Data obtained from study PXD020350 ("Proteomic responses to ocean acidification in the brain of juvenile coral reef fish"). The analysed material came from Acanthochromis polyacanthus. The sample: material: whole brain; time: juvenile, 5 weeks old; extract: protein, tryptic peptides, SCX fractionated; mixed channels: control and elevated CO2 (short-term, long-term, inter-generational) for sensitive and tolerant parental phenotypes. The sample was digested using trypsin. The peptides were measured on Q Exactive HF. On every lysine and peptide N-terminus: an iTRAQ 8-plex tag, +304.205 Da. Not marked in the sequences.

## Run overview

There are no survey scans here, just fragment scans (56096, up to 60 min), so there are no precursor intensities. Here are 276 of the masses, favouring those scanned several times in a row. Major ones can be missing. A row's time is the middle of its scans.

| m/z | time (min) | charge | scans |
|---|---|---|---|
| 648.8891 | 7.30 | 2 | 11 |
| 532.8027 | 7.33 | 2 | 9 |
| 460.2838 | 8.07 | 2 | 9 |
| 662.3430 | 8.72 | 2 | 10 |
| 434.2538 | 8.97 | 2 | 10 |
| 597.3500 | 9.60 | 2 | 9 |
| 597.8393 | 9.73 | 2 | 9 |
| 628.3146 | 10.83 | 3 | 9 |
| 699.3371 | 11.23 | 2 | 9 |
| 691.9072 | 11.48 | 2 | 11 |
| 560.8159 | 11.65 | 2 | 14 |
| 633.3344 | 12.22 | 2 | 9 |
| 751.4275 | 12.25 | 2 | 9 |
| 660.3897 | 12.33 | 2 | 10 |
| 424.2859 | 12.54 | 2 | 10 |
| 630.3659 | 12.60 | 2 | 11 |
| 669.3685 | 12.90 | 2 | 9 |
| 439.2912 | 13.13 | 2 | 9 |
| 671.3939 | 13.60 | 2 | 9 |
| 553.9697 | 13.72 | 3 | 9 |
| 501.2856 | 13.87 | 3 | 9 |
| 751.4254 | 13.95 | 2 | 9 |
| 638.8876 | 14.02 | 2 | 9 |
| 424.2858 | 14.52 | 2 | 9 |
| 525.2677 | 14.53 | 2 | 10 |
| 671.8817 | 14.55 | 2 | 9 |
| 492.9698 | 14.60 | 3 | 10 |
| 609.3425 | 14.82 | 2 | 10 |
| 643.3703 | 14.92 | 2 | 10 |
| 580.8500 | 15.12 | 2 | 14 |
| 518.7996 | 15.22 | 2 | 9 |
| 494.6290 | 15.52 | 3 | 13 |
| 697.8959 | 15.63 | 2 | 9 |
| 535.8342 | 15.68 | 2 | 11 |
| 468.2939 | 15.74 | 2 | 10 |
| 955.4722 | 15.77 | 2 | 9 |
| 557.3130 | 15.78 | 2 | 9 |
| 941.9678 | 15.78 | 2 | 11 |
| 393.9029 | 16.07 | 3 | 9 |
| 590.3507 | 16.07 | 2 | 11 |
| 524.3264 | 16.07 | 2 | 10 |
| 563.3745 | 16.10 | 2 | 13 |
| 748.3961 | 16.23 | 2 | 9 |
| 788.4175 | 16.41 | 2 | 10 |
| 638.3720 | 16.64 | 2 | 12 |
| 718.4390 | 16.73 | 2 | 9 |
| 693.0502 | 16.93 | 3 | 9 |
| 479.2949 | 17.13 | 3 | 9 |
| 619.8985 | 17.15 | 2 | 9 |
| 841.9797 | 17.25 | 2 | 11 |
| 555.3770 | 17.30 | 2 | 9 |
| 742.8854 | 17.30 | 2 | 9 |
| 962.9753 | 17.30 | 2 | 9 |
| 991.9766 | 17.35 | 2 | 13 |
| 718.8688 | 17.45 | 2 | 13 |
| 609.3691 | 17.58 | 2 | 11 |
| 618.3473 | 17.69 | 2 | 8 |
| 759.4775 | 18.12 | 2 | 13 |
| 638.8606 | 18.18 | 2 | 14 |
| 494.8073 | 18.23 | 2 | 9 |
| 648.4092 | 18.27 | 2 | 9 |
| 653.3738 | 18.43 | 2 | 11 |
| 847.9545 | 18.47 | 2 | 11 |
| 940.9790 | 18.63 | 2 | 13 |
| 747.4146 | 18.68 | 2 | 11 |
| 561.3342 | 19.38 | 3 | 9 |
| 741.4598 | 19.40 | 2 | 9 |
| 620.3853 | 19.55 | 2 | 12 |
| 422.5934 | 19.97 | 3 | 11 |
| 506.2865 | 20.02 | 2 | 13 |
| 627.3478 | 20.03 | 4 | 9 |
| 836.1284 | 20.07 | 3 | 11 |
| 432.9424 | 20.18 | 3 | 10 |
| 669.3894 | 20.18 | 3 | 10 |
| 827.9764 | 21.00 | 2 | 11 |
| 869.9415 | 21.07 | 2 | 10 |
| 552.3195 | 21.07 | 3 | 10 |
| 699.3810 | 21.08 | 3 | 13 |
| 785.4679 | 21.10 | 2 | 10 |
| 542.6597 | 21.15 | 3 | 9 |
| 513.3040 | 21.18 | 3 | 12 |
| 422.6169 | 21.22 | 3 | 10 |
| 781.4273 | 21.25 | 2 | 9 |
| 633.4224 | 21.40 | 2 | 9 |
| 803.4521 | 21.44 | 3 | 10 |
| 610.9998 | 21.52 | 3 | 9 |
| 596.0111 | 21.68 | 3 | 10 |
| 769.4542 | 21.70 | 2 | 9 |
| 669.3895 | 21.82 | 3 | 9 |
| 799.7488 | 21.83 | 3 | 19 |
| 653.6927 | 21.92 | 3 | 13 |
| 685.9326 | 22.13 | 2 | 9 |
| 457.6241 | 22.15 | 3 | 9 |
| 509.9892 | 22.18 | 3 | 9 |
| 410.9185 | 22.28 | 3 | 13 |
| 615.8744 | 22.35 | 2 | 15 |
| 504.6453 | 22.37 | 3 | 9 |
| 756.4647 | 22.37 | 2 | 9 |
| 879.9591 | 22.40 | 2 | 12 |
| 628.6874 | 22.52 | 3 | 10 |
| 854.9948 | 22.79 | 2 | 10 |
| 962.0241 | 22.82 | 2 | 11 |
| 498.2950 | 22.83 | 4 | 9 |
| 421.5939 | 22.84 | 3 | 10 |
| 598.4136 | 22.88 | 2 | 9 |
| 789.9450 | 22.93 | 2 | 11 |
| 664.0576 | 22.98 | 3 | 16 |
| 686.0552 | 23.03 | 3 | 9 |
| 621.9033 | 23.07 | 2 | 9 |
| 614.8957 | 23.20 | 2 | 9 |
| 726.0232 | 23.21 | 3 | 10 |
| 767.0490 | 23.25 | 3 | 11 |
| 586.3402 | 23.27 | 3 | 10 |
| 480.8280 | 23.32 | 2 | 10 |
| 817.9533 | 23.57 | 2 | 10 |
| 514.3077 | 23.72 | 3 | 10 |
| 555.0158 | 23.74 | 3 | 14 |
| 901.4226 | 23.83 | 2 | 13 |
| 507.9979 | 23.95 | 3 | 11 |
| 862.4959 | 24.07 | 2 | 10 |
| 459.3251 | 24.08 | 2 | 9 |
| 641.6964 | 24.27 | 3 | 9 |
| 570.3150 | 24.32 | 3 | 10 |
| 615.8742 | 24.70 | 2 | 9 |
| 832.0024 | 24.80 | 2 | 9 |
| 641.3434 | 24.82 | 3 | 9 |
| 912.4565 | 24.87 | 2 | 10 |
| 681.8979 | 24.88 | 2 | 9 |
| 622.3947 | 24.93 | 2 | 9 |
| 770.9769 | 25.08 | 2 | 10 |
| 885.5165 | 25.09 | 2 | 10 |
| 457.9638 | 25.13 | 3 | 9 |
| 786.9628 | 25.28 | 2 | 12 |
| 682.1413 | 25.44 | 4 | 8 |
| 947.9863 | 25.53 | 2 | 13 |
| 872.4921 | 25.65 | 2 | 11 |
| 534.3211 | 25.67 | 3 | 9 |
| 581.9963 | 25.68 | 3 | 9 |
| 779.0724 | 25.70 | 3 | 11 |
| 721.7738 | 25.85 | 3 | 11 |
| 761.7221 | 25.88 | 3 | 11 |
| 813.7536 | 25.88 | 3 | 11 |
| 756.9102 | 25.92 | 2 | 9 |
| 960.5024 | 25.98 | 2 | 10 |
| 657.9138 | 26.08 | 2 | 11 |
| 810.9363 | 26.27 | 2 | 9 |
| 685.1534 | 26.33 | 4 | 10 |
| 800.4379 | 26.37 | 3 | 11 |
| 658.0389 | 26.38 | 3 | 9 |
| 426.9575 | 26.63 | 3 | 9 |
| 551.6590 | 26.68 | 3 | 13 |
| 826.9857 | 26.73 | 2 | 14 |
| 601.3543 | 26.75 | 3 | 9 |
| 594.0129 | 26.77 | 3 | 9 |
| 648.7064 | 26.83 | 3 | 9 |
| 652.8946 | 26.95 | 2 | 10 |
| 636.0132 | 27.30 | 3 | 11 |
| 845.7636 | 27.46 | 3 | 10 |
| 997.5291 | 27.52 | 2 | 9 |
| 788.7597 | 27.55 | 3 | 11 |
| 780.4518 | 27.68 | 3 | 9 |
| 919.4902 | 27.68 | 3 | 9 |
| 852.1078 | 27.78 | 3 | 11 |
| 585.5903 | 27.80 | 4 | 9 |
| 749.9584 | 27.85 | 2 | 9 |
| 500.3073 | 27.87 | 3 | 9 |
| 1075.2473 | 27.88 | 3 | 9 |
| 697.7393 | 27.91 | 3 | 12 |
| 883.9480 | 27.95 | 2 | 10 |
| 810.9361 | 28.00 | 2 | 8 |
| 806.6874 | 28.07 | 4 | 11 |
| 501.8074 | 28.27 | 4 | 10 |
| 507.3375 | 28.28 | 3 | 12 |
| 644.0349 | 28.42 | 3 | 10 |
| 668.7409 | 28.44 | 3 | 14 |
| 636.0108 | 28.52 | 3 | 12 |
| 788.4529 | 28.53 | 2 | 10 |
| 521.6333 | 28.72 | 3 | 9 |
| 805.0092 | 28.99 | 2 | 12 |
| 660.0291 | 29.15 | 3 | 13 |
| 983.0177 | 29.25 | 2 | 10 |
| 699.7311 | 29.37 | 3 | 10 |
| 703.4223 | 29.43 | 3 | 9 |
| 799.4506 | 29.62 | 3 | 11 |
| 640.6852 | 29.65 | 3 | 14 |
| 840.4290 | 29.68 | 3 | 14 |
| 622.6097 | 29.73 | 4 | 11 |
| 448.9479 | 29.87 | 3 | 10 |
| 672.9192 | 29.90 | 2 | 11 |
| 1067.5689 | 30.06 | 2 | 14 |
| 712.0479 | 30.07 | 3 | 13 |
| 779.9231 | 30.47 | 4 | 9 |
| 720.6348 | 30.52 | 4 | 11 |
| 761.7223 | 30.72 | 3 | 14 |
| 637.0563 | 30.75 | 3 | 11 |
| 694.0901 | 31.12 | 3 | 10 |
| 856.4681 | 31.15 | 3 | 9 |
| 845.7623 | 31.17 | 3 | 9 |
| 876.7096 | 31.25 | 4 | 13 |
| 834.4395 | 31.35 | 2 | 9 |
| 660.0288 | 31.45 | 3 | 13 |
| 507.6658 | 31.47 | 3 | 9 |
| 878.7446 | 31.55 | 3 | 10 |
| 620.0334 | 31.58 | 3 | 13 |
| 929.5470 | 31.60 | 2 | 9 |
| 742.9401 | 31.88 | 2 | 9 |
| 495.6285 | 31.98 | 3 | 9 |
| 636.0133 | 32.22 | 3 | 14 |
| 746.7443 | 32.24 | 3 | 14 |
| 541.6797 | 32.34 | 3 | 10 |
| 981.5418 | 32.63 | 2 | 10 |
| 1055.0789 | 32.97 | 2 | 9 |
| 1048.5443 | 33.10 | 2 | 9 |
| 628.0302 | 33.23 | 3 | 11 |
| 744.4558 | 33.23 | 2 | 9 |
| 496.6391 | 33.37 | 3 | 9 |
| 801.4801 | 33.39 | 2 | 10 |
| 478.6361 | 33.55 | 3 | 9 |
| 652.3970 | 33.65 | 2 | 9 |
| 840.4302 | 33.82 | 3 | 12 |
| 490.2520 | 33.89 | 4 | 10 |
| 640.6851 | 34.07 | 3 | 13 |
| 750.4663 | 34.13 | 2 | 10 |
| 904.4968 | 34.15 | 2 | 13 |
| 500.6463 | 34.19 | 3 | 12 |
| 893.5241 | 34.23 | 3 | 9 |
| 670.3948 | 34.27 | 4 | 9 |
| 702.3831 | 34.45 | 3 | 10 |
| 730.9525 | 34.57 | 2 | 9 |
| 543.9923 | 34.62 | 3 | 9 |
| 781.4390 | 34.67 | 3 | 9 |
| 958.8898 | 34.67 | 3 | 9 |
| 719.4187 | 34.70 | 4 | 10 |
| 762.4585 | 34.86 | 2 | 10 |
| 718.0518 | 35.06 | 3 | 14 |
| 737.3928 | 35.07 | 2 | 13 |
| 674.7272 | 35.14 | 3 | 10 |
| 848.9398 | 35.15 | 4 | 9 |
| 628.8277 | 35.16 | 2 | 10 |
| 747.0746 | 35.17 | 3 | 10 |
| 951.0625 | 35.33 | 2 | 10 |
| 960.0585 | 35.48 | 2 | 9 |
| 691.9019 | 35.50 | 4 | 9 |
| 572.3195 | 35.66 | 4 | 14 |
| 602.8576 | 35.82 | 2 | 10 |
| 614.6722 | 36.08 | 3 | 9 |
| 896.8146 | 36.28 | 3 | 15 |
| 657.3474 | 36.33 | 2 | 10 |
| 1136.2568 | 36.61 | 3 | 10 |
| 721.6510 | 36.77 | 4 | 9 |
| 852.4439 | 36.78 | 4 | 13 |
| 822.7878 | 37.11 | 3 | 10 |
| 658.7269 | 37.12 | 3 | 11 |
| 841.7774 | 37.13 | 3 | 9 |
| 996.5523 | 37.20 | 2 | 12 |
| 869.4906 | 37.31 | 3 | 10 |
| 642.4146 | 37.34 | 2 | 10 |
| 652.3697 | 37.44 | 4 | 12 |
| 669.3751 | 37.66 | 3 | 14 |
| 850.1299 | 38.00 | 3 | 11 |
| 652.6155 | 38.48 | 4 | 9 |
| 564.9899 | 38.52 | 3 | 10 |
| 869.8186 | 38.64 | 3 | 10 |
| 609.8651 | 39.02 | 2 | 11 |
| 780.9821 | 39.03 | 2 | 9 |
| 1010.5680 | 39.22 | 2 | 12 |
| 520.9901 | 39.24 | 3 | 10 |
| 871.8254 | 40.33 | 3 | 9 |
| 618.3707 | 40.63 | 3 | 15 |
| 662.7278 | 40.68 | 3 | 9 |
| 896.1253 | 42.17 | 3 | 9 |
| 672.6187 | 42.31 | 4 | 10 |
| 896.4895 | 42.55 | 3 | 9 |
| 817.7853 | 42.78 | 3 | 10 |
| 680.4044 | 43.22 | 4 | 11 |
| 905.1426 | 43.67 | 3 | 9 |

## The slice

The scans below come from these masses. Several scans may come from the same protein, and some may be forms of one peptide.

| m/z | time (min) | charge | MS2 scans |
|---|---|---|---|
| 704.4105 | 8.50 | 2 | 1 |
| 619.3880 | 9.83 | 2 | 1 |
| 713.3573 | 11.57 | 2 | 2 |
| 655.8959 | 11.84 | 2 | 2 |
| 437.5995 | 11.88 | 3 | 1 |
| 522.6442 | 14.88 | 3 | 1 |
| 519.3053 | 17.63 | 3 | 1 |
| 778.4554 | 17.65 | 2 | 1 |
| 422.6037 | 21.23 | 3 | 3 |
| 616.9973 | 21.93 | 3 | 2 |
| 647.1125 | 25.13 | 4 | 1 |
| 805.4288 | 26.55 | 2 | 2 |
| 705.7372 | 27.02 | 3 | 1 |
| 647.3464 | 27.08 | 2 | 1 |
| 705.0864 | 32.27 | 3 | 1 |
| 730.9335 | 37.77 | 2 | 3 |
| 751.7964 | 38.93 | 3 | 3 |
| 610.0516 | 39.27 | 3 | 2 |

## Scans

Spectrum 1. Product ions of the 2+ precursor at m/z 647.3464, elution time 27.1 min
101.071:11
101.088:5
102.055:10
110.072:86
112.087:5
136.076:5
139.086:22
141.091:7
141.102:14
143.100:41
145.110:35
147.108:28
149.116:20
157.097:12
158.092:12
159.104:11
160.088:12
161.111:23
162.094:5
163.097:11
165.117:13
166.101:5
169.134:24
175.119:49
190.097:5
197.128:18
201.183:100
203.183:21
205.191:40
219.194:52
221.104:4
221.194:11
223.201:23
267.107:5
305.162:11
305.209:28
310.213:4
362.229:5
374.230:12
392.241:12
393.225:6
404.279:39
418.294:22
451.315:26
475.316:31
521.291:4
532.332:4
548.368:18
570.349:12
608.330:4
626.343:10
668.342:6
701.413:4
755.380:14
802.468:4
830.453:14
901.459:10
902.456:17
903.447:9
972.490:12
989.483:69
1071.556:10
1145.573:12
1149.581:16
Ranked matches: {"SFSFQAFR": "good, 90%"}
Source protein: Ankyrin 1, erythrocytic b (ANK1, A0A3Q1FFC6)
Matched peaks:
| m/z | ion |
|---|---|
| 101.071 | imm(Q) |
| 112.087 | imm(R-NH3) |
| 158.092 | y1-NH3 |
| 175.119 | y1 |
| 305.162 | y2-NH3 |
| 305.209 | tag ion |
| 392.241 | b1 |
| 393.225 | y3 |
| 521.291 | y4 |
| 608.330 | b3-H2O |
| 626.343 | b3 |
| 668.342 | y5 |
| 755.380 | y6 |
| 901.459 | b5 |
| 902.456 | y7 |
| 972.490 | b6 |

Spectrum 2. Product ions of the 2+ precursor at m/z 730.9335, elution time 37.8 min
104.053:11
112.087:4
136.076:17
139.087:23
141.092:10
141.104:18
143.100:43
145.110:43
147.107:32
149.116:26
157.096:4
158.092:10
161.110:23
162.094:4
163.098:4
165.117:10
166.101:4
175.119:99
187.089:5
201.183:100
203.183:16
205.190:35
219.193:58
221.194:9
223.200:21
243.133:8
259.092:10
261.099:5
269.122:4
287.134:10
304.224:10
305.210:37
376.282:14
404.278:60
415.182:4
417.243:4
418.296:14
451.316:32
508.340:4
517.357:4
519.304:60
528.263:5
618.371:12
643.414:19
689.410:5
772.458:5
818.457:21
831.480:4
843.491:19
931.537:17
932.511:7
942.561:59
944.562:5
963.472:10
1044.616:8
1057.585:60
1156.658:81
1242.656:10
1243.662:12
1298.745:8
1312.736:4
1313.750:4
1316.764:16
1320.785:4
Ranked matches: {"VDVAELLLER": "firm, 99%"}
Source protein: Ankyrin 1, erythrocytic b (ANK1, A0A3Q1FFC6)
Matched peaks:
| m/z | ion |
|---|---|
| 112.087 | imm(R-NH3) |
| 158.092 | y1-NH3 |
| 175.119 | y1 |
| 287.134 | y2-NH3 |
| 305.210 | tag ion |
| 376.282 | a1 |
| 404.278 | b1 |
| 415.182 | int. DVAE |
| 417.243 | y3 |
| 519.304 | b2 |
| 618.371 | b3 |
| 643.414 | y5 |
| 689.410 | b4 |
| 772.458 | y6 |
| 818.457 | b5 |
| 843.491 | y7 |
| 931.537 | b6 |
| 942.561 | y8 |
| 1044.616 | b7 |
| 1057.585 | y9 |

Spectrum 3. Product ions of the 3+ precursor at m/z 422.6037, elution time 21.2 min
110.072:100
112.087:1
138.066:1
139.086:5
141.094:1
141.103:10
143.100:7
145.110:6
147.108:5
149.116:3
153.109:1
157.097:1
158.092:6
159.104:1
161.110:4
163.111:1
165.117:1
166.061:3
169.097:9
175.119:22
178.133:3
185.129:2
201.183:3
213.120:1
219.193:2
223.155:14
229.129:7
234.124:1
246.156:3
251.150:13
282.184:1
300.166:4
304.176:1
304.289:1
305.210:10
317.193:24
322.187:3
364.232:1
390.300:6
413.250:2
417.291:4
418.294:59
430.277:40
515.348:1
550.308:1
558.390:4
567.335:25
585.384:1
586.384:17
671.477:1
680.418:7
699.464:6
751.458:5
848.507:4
Ranked matches: {"LPALHIAAR": "firm, 99%"}
Source protein: a variant or close relative of Ankyrin 1, erythrocytic b (ANK1, A0A3Q1FFC6)
Matched peaks:
| m/z | ion |
|---|---|
| 110.072 | imm(H) |
| 112.087 | imm(R-NH3) |
| 141.103 | int. PA-CO |
| 158.092 | y1-NH3 |
| 169.097 | int. PA |
| 175.119 | y1 |
| 185.129 | int. AL |
| 223.155 | int. LH-CO |
| 229.129 | y2-NH3 |
| 246.156 | y2 |
| 251.150 | int. LH |
| 300.166 | y3-NH3 |
| 305.210 | tag ion |
| 317.193 | y3 |
| 322.187 | int. ALH |
| 364.232 | int. LHI |
| 390.300 | a1 |
| 413.250 | y4-NH3 |
| 418.294 | b1 |
| 430.277 | y4 |
| 515.348 | b2 |
| 550.308 | y5-NH3 |
| 558.390 | a3 |
| 567.335 | y5 |
| 586.384 | b3 |
| 671.477 | a4 |
| 680.418 | y6 |
| 699.464 | b4 |
| 751.458 | y7 |
| 848.507 | y8 |

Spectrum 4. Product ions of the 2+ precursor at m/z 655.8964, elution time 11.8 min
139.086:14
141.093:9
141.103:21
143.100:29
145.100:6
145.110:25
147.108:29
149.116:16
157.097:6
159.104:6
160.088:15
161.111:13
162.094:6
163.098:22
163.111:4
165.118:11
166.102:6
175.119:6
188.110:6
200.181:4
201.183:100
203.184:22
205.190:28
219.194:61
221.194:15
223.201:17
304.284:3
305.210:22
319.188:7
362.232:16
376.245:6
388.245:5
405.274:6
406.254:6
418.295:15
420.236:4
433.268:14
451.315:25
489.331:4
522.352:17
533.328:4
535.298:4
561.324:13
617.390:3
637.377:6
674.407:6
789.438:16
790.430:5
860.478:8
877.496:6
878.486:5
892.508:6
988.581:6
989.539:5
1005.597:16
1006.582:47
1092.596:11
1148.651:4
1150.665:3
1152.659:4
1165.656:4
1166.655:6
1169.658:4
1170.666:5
Ranked matches: {"GAQIDAK": "good, 85%"}
Source protein: Ankyrin 1, erythrocytic b (ANK1, A0A3Q1FFC6)
Matched peaks:
| m/z | ion |
|---|---|
| 305.210 | tag ion |
| 362.232 | b1 |
| 405.274 | a2 |
| 433.268 | b2 |
| 451.315 | y1 |
| 522.352 | y2 |
| 533.328 | a3 |
| 561.324 | b3 |
| 637.377 | y3 |
| 674.407 | b4 |
| 789.438 | b5 |
| 860.478 | b6 |

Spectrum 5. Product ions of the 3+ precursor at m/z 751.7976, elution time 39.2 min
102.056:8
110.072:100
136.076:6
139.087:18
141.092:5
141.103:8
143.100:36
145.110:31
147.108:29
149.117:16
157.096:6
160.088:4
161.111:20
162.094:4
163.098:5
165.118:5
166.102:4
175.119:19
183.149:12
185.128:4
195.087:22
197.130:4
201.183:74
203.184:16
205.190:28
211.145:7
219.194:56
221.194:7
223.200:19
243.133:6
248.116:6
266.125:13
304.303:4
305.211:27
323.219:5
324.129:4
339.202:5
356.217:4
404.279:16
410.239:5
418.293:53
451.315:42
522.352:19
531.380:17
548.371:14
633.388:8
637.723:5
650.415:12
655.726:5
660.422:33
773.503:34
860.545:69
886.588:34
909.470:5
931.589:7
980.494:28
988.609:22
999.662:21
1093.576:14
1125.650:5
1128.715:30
Ranked matches: {"IIEILLEHGAPIQAK": "firm, 99%"}
Source protein: Ankyrin 1, erythrocytic b (ANK1, A0A3Q1FFC6)
Matched peaks:
| m/z | ion |
|---|---|
| 102.056 | imm(E) |
| 110.072 | imm(H) |
| 195.087 | int. HG |
| 243.133 | int. IE |
| 266.125 | int. HGA |
| 305.211 | tag ion |
| 324.129 | int. EHG |
| 339.202 | int. PIQ |
| 356.217 | int. IEI |
| 410.239 | int. APIQ |
| 418.293 | b1 |
| 451.315 | y1 |
| 522.352 | y2 |
| 531.380 | b2 |
| 633.388 | b8 2+ |
| 650.415 | y3 |
| 660.422 | b3 |
| 773.503 | b4 |
| 860.545 | y5 |
| 886.588 | b5 |
| 931.589 | y6 |
| 988.609 | y7 |
| 999.662 | b6 |
| 1125.650 | y8 |
| 1128.715 | b7 |

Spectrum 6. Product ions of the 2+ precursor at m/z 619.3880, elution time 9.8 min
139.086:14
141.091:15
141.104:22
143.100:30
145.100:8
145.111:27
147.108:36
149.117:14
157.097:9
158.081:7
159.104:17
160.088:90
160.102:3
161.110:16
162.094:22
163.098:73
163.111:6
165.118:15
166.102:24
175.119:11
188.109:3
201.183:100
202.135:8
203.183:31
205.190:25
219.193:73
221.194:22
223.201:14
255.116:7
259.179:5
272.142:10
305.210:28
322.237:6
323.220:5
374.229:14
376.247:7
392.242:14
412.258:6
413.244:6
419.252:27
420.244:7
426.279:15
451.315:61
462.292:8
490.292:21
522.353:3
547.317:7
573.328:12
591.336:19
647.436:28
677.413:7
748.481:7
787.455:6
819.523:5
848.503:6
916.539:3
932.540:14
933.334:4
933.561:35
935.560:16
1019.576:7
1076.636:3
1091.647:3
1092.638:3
Ranked matches: none found

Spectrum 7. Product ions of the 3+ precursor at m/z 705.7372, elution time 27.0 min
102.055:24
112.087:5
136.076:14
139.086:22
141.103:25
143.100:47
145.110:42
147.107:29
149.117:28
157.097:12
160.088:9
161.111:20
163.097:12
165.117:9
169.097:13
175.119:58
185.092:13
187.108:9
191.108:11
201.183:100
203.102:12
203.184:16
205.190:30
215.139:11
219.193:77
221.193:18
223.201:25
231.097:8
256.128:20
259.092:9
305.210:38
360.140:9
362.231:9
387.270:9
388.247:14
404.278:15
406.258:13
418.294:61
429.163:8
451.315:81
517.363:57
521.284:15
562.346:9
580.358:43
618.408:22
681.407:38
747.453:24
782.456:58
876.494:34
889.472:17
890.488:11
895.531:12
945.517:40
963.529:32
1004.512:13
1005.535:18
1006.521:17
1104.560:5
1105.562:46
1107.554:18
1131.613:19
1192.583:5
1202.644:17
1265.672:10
Ranked matches: {"LVTEESVSAITTEK": "firm, 99%"}
Source protein: Ankyrin 1, erythrocytic b (ANK1, A0A3Q1FFC6)
Matched peaks:
| m/z | ion |
|---|---|
| 102.055 | imm(E) |
| 305.210 | tag ion |
| 360.140 | int. TEE |
| 418.294 | b1 |
| 451.315 | y1 |
| 517.363 | b2 |
| 562.346 | y2-H2O |
| 580.358 | y2 |
| 618.408 | b3 |
| 681.407 | y3 |
| 747.453 | b4 |
| 782.456 | y4 |
| 876.494 | b5 |
| 895.531 | y5 |
| 945.517 | b6-H2O |
| 963.529 | b6 |
| 1131.613 | b8-H2O |
| 1202.644 | b9-H2O |

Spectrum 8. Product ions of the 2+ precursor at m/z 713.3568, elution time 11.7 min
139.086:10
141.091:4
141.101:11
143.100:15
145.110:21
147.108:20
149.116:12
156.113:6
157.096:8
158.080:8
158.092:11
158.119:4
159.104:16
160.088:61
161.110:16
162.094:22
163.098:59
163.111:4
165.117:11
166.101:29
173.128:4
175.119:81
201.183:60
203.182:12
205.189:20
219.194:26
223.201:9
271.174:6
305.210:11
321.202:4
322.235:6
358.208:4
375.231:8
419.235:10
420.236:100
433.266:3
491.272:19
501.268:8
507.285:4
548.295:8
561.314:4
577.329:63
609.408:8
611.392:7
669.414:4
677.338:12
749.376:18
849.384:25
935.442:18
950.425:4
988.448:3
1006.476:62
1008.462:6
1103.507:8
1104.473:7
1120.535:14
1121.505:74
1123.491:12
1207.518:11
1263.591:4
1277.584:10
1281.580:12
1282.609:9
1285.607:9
Ranked matches: {"DAGEGDTTSLR": "firm, 99%"}
Source protein: Ankyrin 1, erythrocytic b (ANK1, A0A3Q1FFC6)
Matched peaks:
| m/z | ion |
|---|---|
| 158.092 | y1-NH3 |
| 175.119 | y1 |
| 271.174 | y2-NH3 |
| 305.210 | tag ion |
| 358.208 | y3-NH3 |
| 375.231 | y3 |
| 420.236 | b1 |
| 491.272 | b2 |
| 548.295 | b3 |
| 577.329 | y5 |
| 677.338 | b4 |
| 749.376 | y7 |
| 849.384 | b6 |
| 935.442 | y9 |
| 950.425 | b7 |
| 988.448 | y10-H2O |
| 1006.476 | y10 |

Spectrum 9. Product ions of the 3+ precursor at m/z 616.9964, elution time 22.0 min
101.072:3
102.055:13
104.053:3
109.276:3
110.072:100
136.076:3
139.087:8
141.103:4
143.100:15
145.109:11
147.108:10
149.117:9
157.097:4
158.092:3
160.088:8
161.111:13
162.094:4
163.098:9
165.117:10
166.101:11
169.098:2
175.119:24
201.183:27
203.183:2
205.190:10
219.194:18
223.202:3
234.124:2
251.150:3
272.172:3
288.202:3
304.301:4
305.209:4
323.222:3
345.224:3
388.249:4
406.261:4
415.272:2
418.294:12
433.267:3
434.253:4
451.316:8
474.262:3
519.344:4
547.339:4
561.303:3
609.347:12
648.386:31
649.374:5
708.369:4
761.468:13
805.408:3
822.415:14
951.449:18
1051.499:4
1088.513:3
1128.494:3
Ranked matches: {"TLELHENFSEVAR": "firm, 99%"}
Source protein: Ankyrin 1, erythrocytic b (ANK1, A0A3Q1FFC6)
Matched peaks:
| m/z | ion |
|---|---|
| 102.055 | imm(E) |
| 110.072 | imm(H) |
| 158.092 | y1-NH3 |
| 175.119 | y1 |
| 251.150 | int. LH |
| 345.224 | y3 |
| 406.261 | b1 |
| 474.262 | y4 |
| 519.344 | b2 |
| 561.303 | y5 |
| 648.386 | b3 |
| 708.369 | y6 |
| 761.468 | b4 |
| 822.415 | y7 |
| 951.449 | y8 |
| 1088.513 | y9 |

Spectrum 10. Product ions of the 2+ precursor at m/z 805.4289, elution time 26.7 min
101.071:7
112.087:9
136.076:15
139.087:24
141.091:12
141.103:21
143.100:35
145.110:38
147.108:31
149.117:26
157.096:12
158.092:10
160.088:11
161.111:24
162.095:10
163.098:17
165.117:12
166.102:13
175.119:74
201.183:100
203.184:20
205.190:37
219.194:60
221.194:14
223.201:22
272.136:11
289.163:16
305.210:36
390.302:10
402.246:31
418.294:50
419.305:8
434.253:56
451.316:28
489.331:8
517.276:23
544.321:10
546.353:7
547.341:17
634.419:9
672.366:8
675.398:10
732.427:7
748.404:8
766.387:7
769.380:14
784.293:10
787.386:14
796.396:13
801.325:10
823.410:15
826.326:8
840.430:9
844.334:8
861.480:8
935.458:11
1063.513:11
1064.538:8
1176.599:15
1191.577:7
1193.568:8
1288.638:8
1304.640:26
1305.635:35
Ranked matches: {"ELQFGVDDINR": "firm, 99%"}
Source protein: Ankyrin 1, erythrocytic b (ANK1, A0A3Q1FFC6)
Matched peaks:
| m/z | ion |
|---|---|
| 101.071 | imm(Q) |
| 112.087 | imm(R-NH3) |
| 158.092 | y1-NH3 |
| 175.119 | y1 |
| 272.136 | y2-NH3 |
| 289.163 | y2 |
| 305.210 | tag ion |
| 402.246 | y3 |
| 434.253 | b1 |
| 517.276 | y4 |
| 547.341 | b2 |
| 675.398 | b3 |
| 861.480 | b5-H2O |
| 935.458 | y8 |
| 1063.513 | y9 |
| 1176.599 | y10 |
| 1191.577 | b8-NH3 |

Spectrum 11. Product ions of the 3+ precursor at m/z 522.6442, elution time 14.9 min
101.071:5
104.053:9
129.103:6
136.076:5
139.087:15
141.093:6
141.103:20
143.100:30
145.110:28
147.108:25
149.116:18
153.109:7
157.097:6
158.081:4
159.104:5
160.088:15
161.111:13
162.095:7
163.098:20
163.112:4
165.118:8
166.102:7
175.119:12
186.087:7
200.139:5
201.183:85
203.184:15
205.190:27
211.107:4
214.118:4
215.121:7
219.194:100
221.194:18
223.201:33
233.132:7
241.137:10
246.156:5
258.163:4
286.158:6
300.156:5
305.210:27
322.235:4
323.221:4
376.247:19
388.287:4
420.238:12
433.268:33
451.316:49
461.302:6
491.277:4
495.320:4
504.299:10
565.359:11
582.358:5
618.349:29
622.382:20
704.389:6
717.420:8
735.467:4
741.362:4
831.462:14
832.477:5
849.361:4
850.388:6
Ranked matches: {"QANVNLGNK": "firm, 99%"}
Source protein: Ankyrin 1, erythrocytic b (ANK1, A0A3Q1FFC6)
Matched peaks:
| m/z | ion |
|---|---|
| 101.071 | imm(Q) |
| 305.210 | tag ion |
| 433.268 | b1 |
| 451.316 | y1 |
| 504.299 | b2 |
| 565.359 | y2 |
| 618.349 | b3 |
| 622.382 | y3 |
| 717.420 | b4 |
| 735.467 | y4 |
| 831.462 | b5 |
| 832.477 | y5-NH3 |

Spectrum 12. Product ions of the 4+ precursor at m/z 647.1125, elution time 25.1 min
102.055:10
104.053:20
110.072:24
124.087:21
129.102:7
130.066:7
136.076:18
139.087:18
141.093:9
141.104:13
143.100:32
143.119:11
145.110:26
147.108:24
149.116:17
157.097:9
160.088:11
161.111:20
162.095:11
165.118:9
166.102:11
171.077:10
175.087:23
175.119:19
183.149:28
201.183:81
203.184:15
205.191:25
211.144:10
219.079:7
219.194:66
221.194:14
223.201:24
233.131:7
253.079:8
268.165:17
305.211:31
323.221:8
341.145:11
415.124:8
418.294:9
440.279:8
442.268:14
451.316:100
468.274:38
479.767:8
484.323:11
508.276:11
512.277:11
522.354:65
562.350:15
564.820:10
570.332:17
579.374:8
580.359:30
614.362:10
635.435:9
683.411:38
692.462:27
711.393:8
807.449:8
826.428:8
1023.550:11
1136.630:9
Ranked matches: {"HGALPNEITSNGTSPLGIAK": "good, 90%"}
Source protein: Ankyrin 1, erythrocytic b (ANK1, A0A3Q1FFC6)
Matched peaks:
| m/z | ion |
|---|---|
| 102.055 | imm(E) |
| 110.072 | imm(H) |
| 268.165 | int. PLG |
| 305.211 | tag ion |
| 341.145 | int. PNE |
| 442.268 | b1 |
| 451.316 | y1 |
| 512.277 | b7 2+ |
| 522.354 | y2 |
| 570.332 | b3 |
| 635.435 | y3 |
| 683.411 | b4 |
| 692.462 | y4 |
| 1023.550 | b7 |
| 1136.630 | b8 |

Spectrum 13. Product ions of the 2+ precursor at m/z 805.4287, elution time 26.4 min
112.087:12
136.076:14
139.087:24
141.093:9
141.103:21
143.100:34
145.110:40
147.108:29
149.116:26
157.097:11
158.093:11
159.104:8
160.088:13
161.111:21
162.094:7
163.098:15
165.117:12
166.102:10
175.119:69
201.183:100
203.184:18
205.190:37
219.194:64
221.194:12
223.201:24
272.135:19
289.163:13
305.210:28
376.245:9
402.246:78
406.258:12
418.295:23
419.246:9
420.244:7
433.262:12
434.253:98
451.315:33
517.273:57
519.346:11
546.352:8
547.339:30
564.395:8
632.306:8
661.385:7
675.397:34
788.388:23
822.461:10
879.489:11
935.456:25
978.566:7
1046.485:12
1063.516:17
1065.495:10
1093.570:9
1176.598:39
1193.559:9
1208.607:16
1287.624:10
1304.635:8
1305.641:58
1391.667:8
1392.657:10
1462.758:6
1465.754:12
Same precursor as scan 10 and at about the same time. The peaks in common include that scan's b3, y1, y2, y3, y4, y8, y9 and y10.
Ranked matches: {"ELQFGVDDINR": "firm, 99%"}
Source protein: Ankyrin 1, erythrocytic b (ANK1, A0A3Q1FFC6)
Matched peaks:
| m/z | ion |
|---|---|
| 112.087 | imm(R-NH3) |
| 157.097 | int. GV |
| 158.093 | y1-NH3 |
| 175.119 | y1 |
| 272.135 | y2-NH3 |
| 289.163 | y2 |
| 305.210 | tag ion |
| 402.246 | y3 |
| 406.258 | a1 |
| 434.253 | b1 |
| 517.273 | y4 |
| 519.346 | a2 |
| 547.339 | b2 |
| 632.306 | y5 |
| 675.397 | b3 |
| 788.388 | y7 |
| 822.461 | b4 |
| 879.489 | b5 |
| 935.456 | y8 |
| 978.566 | b6 |
| 1046.485 | y9-NH3 |
| 1063.516 | y9 |
| 1093.570 | b7 |
| 1176.598 | y10 |
| 1208.607 | b8 |

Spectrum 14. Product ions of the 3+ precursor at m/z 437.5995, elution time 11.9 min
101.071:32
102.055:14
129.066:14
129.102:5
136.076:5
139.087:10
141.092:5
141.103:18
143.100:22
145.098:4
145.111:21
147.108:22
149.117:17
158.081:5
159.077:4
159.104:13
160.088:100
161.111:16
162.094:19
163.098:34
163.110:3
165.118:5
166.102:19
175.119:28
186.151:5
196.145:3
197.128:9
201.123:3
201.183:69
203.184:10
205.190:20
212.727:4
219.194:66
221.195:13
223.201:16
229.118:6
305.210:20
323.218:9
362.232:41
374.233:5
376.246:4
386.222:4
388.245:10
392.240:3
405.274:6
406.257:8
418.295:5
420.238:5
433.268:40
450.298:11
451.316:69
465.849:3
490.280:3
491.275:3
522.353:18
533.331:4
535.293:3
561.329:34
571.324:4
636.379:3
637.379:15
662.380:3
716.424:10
Same neutral mass as scan 4, at another charge and at about the same time. Shared peaks include that scan's b1, b2, b3, y1, y2 and y3.
Ranked matches: {"GAQIDAK": "good, 85%"}
Source protein: Ankyrin 1, erythrocytic b (ANK1, A0A3Q1FFC6)
Matched peaks:
| m/z | ion |
|---|---|
| 101.071 | imm(Q) |
| 305.210 | tag ion |
| 362.232 | b1 |
| 405.274 | a2 |
| 433.268 | b2 |
| 451.316 | y1 |
| 522.353 | y2 |
| 533.331 | a3 |
| 561.329 | b3 |
| 637.379 | y3 |

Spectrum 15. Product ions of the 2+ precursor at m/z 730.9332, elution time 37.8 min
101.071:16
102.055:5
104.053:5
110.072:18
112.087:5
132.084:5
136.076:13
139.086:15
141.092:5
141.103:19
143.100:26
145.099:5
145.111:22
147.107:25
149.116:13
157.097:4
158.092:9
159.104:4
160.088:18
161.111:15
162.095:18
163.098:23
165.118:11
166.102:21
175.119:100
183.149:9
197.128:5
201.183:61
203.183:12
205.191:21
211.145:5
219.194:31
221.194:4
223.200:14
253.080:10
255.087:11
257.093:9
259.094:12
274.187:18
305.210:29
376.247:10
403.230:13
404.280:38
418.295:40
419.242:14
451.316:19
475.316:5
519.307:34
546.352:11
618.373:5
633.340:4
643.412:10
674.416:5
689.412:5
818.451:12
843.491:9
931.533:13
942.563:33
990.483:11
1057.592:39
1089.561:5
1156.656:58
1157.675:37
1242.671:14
Same precursor as scan 2 and at about the same time. Recurring here: scan 2's b4, b5, b6, y1, y5, y7, y8 and y9.
Ranked matches: {"VDVAELLLER": "firm, 99%"}
Source protein: Ankyrin 1, erythrocytic b (ANK1, A0A3Q1FFC6)
Matched peaks:
| m/z | ion |
|---|---|
| 102.055 | imm(E) |
| 112.087 | imm(R-NH3) |
| 158.092 | y1-NH3 |
| 175.119 | y1 |
| 305.210 | tag ion |
| 404.280 | b1 |
| 519.307 | b2 |
| 618.373 | b3 |
| 643.412 | y5 |
| 689.412 | b4 |
| 818.451 | b5 |
| 843.491 | y7 |
| 931.533 | b6 |
| 942.563 | y8 |
| 1057.592 | y9 |

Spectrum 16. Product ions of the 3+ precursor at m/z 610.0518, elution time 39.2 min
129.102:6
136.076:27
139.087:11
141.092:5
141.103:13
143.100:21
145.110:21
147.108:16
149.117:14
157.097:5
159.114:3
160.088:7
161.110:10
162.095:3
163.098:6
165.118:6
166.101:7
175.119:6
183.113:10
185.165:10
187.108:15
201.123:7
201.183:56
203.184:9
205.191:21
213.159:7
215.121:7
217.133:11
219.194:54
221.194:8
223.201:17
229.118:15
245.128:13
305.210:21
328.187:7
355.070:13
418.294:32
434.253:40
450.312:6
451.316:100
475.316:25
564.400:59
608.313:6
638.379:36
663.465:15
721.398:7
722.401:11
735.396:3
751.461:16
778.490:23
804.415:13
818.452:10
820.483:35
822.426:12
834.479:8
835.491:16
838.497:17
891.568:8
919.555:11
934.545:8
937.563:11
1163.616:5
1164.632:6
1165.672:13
Ranked matches: {"LGYISVIDVLK": "firm, 99%"}
Source protein: Ankyrin 1, erythrocytic b (ANK1, A0A3Q1FFC6)
Matched peaks:
| m/z | ion |
|---|---|
| 136.076 | imm(Y) |
| 159.114 | int. SV-CO |
| 183.113 | int. IS-H2O |
| 185.165 | int. VI-CO |
| 187.108 | int. SV |
| 201.123 | int. IS |
| 213.159 | int. VI |
| 229.118 | int. ID |
| 305.210 | tag ion |
| 328.187 | int. VID |
| 418.294 | b1 |
| 451.316 | y1 |
| 475.316 | b2 |
| 564.400 | y2 |
| 638.379 | b3 |
| 663.465 | y3 |
| 751.461 | b4 |
| 778.490 | y4 |
| 820.483 | b5-H2O |
| 838.497 | b5 |
| 919.555 | b6-H2O |
| 937.563 | b6 |
| 1165.672 | b8 |

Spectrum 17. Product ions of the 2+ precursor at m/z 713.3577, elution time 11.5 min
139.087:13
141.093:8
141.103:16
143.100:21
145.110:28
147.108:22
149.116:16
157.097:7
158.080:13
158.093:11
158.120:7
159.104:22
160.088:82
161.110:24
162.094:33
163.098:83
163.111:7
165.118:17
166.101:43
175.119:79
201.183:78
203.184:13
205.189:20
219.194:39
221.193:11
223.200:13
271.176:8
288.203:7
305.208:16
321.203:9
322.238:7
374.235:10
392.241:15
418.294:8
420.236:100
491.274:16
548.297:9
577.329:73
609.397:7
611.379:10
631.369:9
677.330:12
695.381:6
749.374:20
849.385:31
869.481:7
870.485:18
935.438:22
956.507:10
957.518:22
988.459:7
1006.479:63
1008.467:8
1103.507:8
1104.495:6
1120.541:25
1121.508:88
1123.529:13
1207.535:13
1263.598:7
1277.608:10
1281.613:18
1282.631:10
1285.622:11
The same precursor as scan 8 and at about the same time. The peaks in common include scan 8's b3, b4, b6, y1, y5, y7, y9 and y10.
Ranked matches: {"DAGEGDTTSLR": "firm, 99%"}
Source protein: Ankyrin 1, erythrocytic b (ANK1, A0A3Q1FFC6)
Matched peaks:
| m/z | ion |
|---|---|
| 158.093 | y1-NH3 |
| 175.119 | y1 |
| 271.176 | y2-NH3 |
| 288.203 | y2 |
| 305.208 | tag ion |
| 392.241 | a1 |
| 420.236 | b1 |
| 491.274 | b2 |
| 548.297 | b3 |
| 577.329 | y5 |
| 677.330 | b4 |
| 749.374 | y7 |
| 849.385 | b6 |
| 935.438 | y9 |
| 988.459 | y10-H2O |
| 1006.479 | y10 |

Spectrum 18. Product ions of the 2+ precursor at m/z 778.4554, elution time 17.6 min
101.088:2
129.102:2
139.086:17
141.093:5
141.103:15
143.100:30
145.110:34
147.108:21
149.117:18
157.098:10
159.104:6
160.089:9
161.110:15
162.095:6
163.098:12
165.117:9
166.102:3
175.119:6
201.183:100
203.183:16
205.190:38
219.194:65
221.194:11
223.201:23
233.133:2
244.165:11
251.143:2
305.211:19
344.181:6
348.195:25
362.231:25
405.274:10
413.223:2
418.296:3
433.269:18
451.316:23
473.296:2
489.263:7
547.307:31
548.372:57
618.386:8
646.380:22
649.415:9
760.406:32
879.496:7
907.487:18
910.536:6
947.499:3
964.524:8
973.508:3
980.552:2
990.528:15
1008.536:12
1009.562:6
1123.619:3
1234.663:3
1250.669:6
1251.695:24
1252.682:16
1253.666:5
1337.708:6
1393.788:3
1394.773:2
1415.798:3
Ranked matches: {"GANVNFTPK": "firm, 99%"}
Source protein: Ankyrin 1, erythrocytic b (ANK1, A0A3Q1FFC6)
Matched peaks:
| m/z | ion |
|---|---|
| 305.211 | tag ion |
| 362.231 | b1 |
| 405.274 | a2 |
| 433.269 | b2 |
| 451.316 | y1 |
| 547.307 | b3 |
| 548.372 | y2 |
| 618.386 | a4 |
| 646.380 | b4 |
| 649.415 | y3 |
| 879.496 | a6 |
| 907.487 | b6 |
| 910.536 | y5 |
| 990.528 | b7-H2O |
| 1008.536 | b7 |

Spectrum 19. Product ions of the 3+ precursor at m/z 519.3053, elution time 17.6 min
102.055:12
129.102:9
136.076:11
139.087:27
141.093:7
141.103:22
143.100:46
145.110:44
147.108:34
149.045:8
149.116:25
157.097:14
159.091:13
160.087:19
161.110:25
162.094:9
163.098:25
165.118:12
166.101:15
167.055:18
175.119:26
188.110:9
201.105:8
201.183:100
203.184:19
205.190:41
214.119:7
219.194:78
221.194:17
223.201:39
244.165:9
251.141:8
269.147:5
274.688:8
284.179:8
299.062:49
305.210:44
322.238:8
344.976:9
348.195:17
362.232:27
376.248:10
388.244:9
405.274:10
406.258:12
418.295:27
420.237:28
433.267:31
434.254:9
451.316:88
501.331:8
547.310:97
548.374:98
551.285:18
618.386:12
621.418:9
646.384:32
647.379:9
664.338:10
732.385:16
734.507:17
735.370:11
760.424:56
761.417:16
Same neutral mass as scan 18, in a different charge state and at about the same time. Shared peaks include scan 18's b1, b2, b3, b4, y1 and y2.
Ranked matches: {"GANVNFTPK": "firm, 99%"}
Source protein: Ankyrin 1, erythrocytic b (ANK1, A0A3Q1FFC6)
Matched peaks:
| m/z | ion |
|---|---|
| 274.688 | y2 2+ |
| 305.210 | tag ion |
| 362.232 | b1 |
| 405.274 | a2 |
| 433.267 | b2 |
| 451.316 | y1 |
| 547.310 | b3 |
| 548.374 | y2 |
| 618.386 | a4 |
| 646.384 | b4 |
| 760.424 | b5 |

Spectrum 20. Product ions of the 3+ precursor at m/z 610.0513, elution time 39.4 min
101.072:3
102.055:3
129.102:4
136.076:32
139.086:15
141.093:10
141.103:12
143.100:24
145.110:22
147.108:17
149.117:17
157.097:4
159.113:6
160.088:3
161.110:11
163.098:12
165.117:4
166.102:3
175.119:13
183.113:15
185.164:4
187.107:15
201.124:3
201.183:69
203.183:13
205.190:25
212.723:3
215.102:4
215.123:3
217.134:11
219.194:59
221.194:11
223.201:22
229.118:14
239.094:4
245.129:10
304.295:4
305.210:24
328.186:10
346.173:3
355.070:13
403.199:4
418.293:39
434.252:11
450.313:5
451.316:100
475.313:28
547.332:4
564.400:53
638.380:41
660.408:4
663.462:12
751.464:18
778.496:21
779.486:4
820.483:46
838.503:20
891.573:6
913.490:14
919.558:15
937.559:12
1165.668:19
The same precursor as scan 16 and at about the same time. Shared peaks include that scan's b4, b5, b6, b8, y1, y2, y3 and y4.
Ranked matches: {"LGYISVIDVLK": "firm, 99%"}
Source protein: Ankyrin 1, erythrocytic b (ANK1, A0A3Q1FFC6)
Matched peaks:
| m/z | ion |
|---|---|
| 136.076 | imm(Y) |
| 159.113 | int. SV-CO |
| 183.113 | int. IS-H2O |
| 187.107 | int. SV |
| 201.124 | int. IS |
| 215.102 | int. DV |
| 229.118 | int. ID |
| 305.210 | tag ion |
| 328.186 | int. VID |
| 418.293 | b1 |
| 451.316 | y1 |
| 475.313 | b2 |
| 564.400 | y2 |
| 638.380 | b3 |
| 663.462 | y3 |
| 751.464 | b4 |
| 778.496 | y4 |
| 820.483 | b5-H2O |
| 838.503 | b5 |
| 891.573 | y5 |
| 919.558 | b6-H2O |
| 937.559 | b6 |
| 1165.668 | b8 |

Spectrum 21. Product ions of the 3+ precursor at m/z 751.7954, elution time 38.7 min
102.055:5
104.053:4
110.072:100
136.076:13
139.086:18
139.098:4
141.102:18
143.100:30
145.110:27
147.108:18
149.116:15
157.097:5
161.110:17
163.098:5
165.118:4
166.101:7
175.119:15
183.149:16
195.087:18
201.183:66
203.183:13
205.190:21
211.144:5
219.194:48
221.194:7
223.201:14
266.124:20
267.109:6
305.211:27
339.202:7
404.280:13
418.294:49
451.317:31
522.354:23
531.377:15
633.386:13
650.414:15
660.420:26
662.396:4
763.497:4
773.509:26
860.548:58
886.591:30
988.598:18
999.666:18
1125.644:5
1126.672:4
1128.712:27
Same precursor as scan 5 and at about the same time. The peaks in common include scan 5's b6, b7, b8 2+, y1, y2, y3, y5 and y7.
Ranked matches: {"IIEILLEHGAPIQAK": "firm, 99%"}
Source protein: Ankyrin 1, erythrocytic b (ANK1, A0A3Q1FFC6)
Matched peaks:
| m/z | ion |
|---|---|
| 102.055 | imm(E) |
| 110.072 | imm(H) |
| 183.149 | int. PI-CO |
| 195.087 | int. HG |
| 211.144 | int. PI |
| 266.124 | int. HGA |
| 267.109 | int. EH |
| 305.211 | tag ion |
| 339.202 | int. PIQ |
| 418.294 | b1 |
| 451.317 | y1 |
| 522.354 | y2 |
| 531.377 | b2 |
| 633.386 | b8 2+ |
| 650.414 | y3 |
| 660.420 | b3 |
| 763.497 | y4 |
| 773.509 | b4 |
| 860.548 | y5 |
| 886.591 | b5 |
| 988.598 | y7 |
| 999.666 | b6 |
| 1128.712 | b7 |

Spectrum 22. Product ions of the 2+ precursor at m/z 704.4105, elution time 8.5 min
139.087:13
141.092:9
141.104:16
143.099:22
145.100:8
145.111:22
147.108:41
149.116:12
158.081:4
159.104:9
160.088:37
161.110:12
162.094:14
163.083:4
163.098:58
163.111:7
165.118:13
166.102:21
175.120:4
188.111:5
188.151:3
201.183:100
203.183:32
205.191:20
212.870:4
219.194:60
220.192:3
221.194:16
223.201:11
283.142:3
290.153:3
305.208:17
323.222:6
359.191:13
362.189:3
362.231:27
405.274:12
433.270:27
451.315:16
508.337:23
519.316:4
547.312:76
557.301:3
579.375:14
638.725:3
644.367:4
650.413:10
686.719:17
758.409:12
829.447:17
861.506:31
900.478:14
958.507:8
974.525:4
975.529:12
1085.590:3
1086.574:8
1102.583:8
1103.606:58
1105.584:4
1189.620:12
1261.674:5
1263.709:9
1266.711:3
Ranked matches: {"GANPNAAGK": "firm, 99%"}
Source protein: Ankyrin 1, erythrocytic b (ANK1, A0A3Q1FFC6)
Matched peaks:
| m/z | ion |
|---|---|
| 362.231 | b1 |
| 405.274 | a2 |
| 433.270 | b2 |
| 451.315 | y1 |
| 508.337 | y2 |
| 519.316 | a3 |
| 547.312 | b3 |
| 579.375 | y3 |
| 644.367 | b4 |
| 650.413 | y4 |
| 758.409 | b5 |
| 829.447 | b6 |
| 861.506 | y6 |
| 900.478 | b7 |

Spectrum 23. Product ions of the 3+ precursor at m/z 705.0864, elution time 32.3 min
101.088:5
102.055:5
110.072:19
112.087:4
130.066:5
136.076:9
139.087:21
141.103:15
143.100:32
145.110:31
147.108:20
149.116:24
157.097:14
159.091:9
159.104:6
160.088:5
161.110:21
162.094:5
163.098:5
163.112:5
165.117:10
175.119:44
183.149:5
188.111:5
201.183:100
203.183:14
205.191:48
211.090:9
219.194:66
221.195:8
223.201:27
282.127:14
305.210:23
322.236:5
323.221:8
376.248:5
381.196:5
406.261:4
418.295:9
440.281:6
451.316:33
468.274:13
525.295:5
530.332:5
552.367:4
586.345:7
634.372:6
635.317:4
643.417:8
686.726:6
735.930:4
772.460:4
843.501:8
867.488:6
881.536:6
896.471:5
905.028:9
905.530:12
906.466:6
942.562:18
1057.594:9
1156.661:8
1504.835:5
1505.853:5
Compared with scan 2, the neutral mass is about 652.38 Da heavier. Recurring here: scan 2's y1, y5, y6, y7, y8 and y9.
Ranked matches: {"YGKVDVAELLLER": "firm, 99%"}
Source protein: Ankyrin 1, erythrocytic b (ANK1, A0A3Q1FFC6)
Matched peaks:
| m/z | ion |
|---|---|
| 102.055 | imm(E) |
| 112.087 | imm(R-NH3) |
| 136.076 | imm(Y) |
| 175.119 | y1 |
| 440.281 | a1 |
| 468.274 | b1 |
| 525.295 | b2 |
| 530.332 | y4 |
| 586.345 | b5 2+ |
| 643.417 | y5 |
| 735.930 | b8 2+ |
| 772.460 | y6 |
| 843.501 | y7 |
| 942.562 | y8 |
| 1057.594 | y9 |
| 1156.661 | y10 |

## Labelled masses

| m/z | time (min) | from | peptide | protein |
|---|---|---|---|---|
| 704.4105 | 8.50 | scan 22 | GANPNAAGK | ANK1 |
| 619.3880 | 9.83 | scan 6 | unassigned | - |
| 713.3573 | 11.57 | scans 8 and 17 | DAGEGDTTSLR | ANK1 |
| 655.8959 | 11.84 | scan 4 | GAQIDAK | ANK1 |
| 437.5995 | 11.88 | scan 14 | GAQIDAK | ANK1 |
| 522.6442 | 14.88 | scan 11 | QANVNLGNK | ANK1 |
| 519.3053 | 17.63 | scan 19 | GANVNFTPK | ANK1 |
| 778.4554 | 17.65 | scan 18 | GANVNFTPK | ANK1 |
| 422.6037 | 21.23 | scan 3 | LPALHIAAR | a variant or close relative of ANK1 |
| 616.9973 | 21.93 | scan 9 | TLELHENFSEVAR | ANK1 |
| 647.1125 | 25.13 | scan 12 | HGALPNEITSNGTSPLGIAK | ANK1 |
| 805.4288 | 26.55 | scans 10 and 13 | ELQFGVDDINR | ANK1 |
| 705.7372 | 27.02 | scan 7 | LVTEESVSAITTEK | ANK1 |
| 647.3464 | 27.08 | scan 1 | SFSFQAFR | ANK1 |
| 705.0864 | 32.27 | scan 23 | YGKVDVAELLLER | ANK1 |
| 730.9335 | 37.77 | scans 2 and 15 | VDVAELLLER | ANK1 |
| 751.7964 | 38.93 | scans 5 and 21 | IIEILLEHGAPIQAK | ANK1 |
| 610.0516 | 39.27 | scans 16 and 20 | LGYISVIDVLK | ANK1 |

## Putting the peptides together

- Scans 1, 2, 3, 4, 5, 7, 8, 9, 10, 11, 12, 13, 14, 15, 16, 17, 18, 19, 20, 21, 22 and 23: 15 peptides of Ankyrin 1, erythrocytic b (ANK1, A0A3Q1FFC6) or of its close relatives.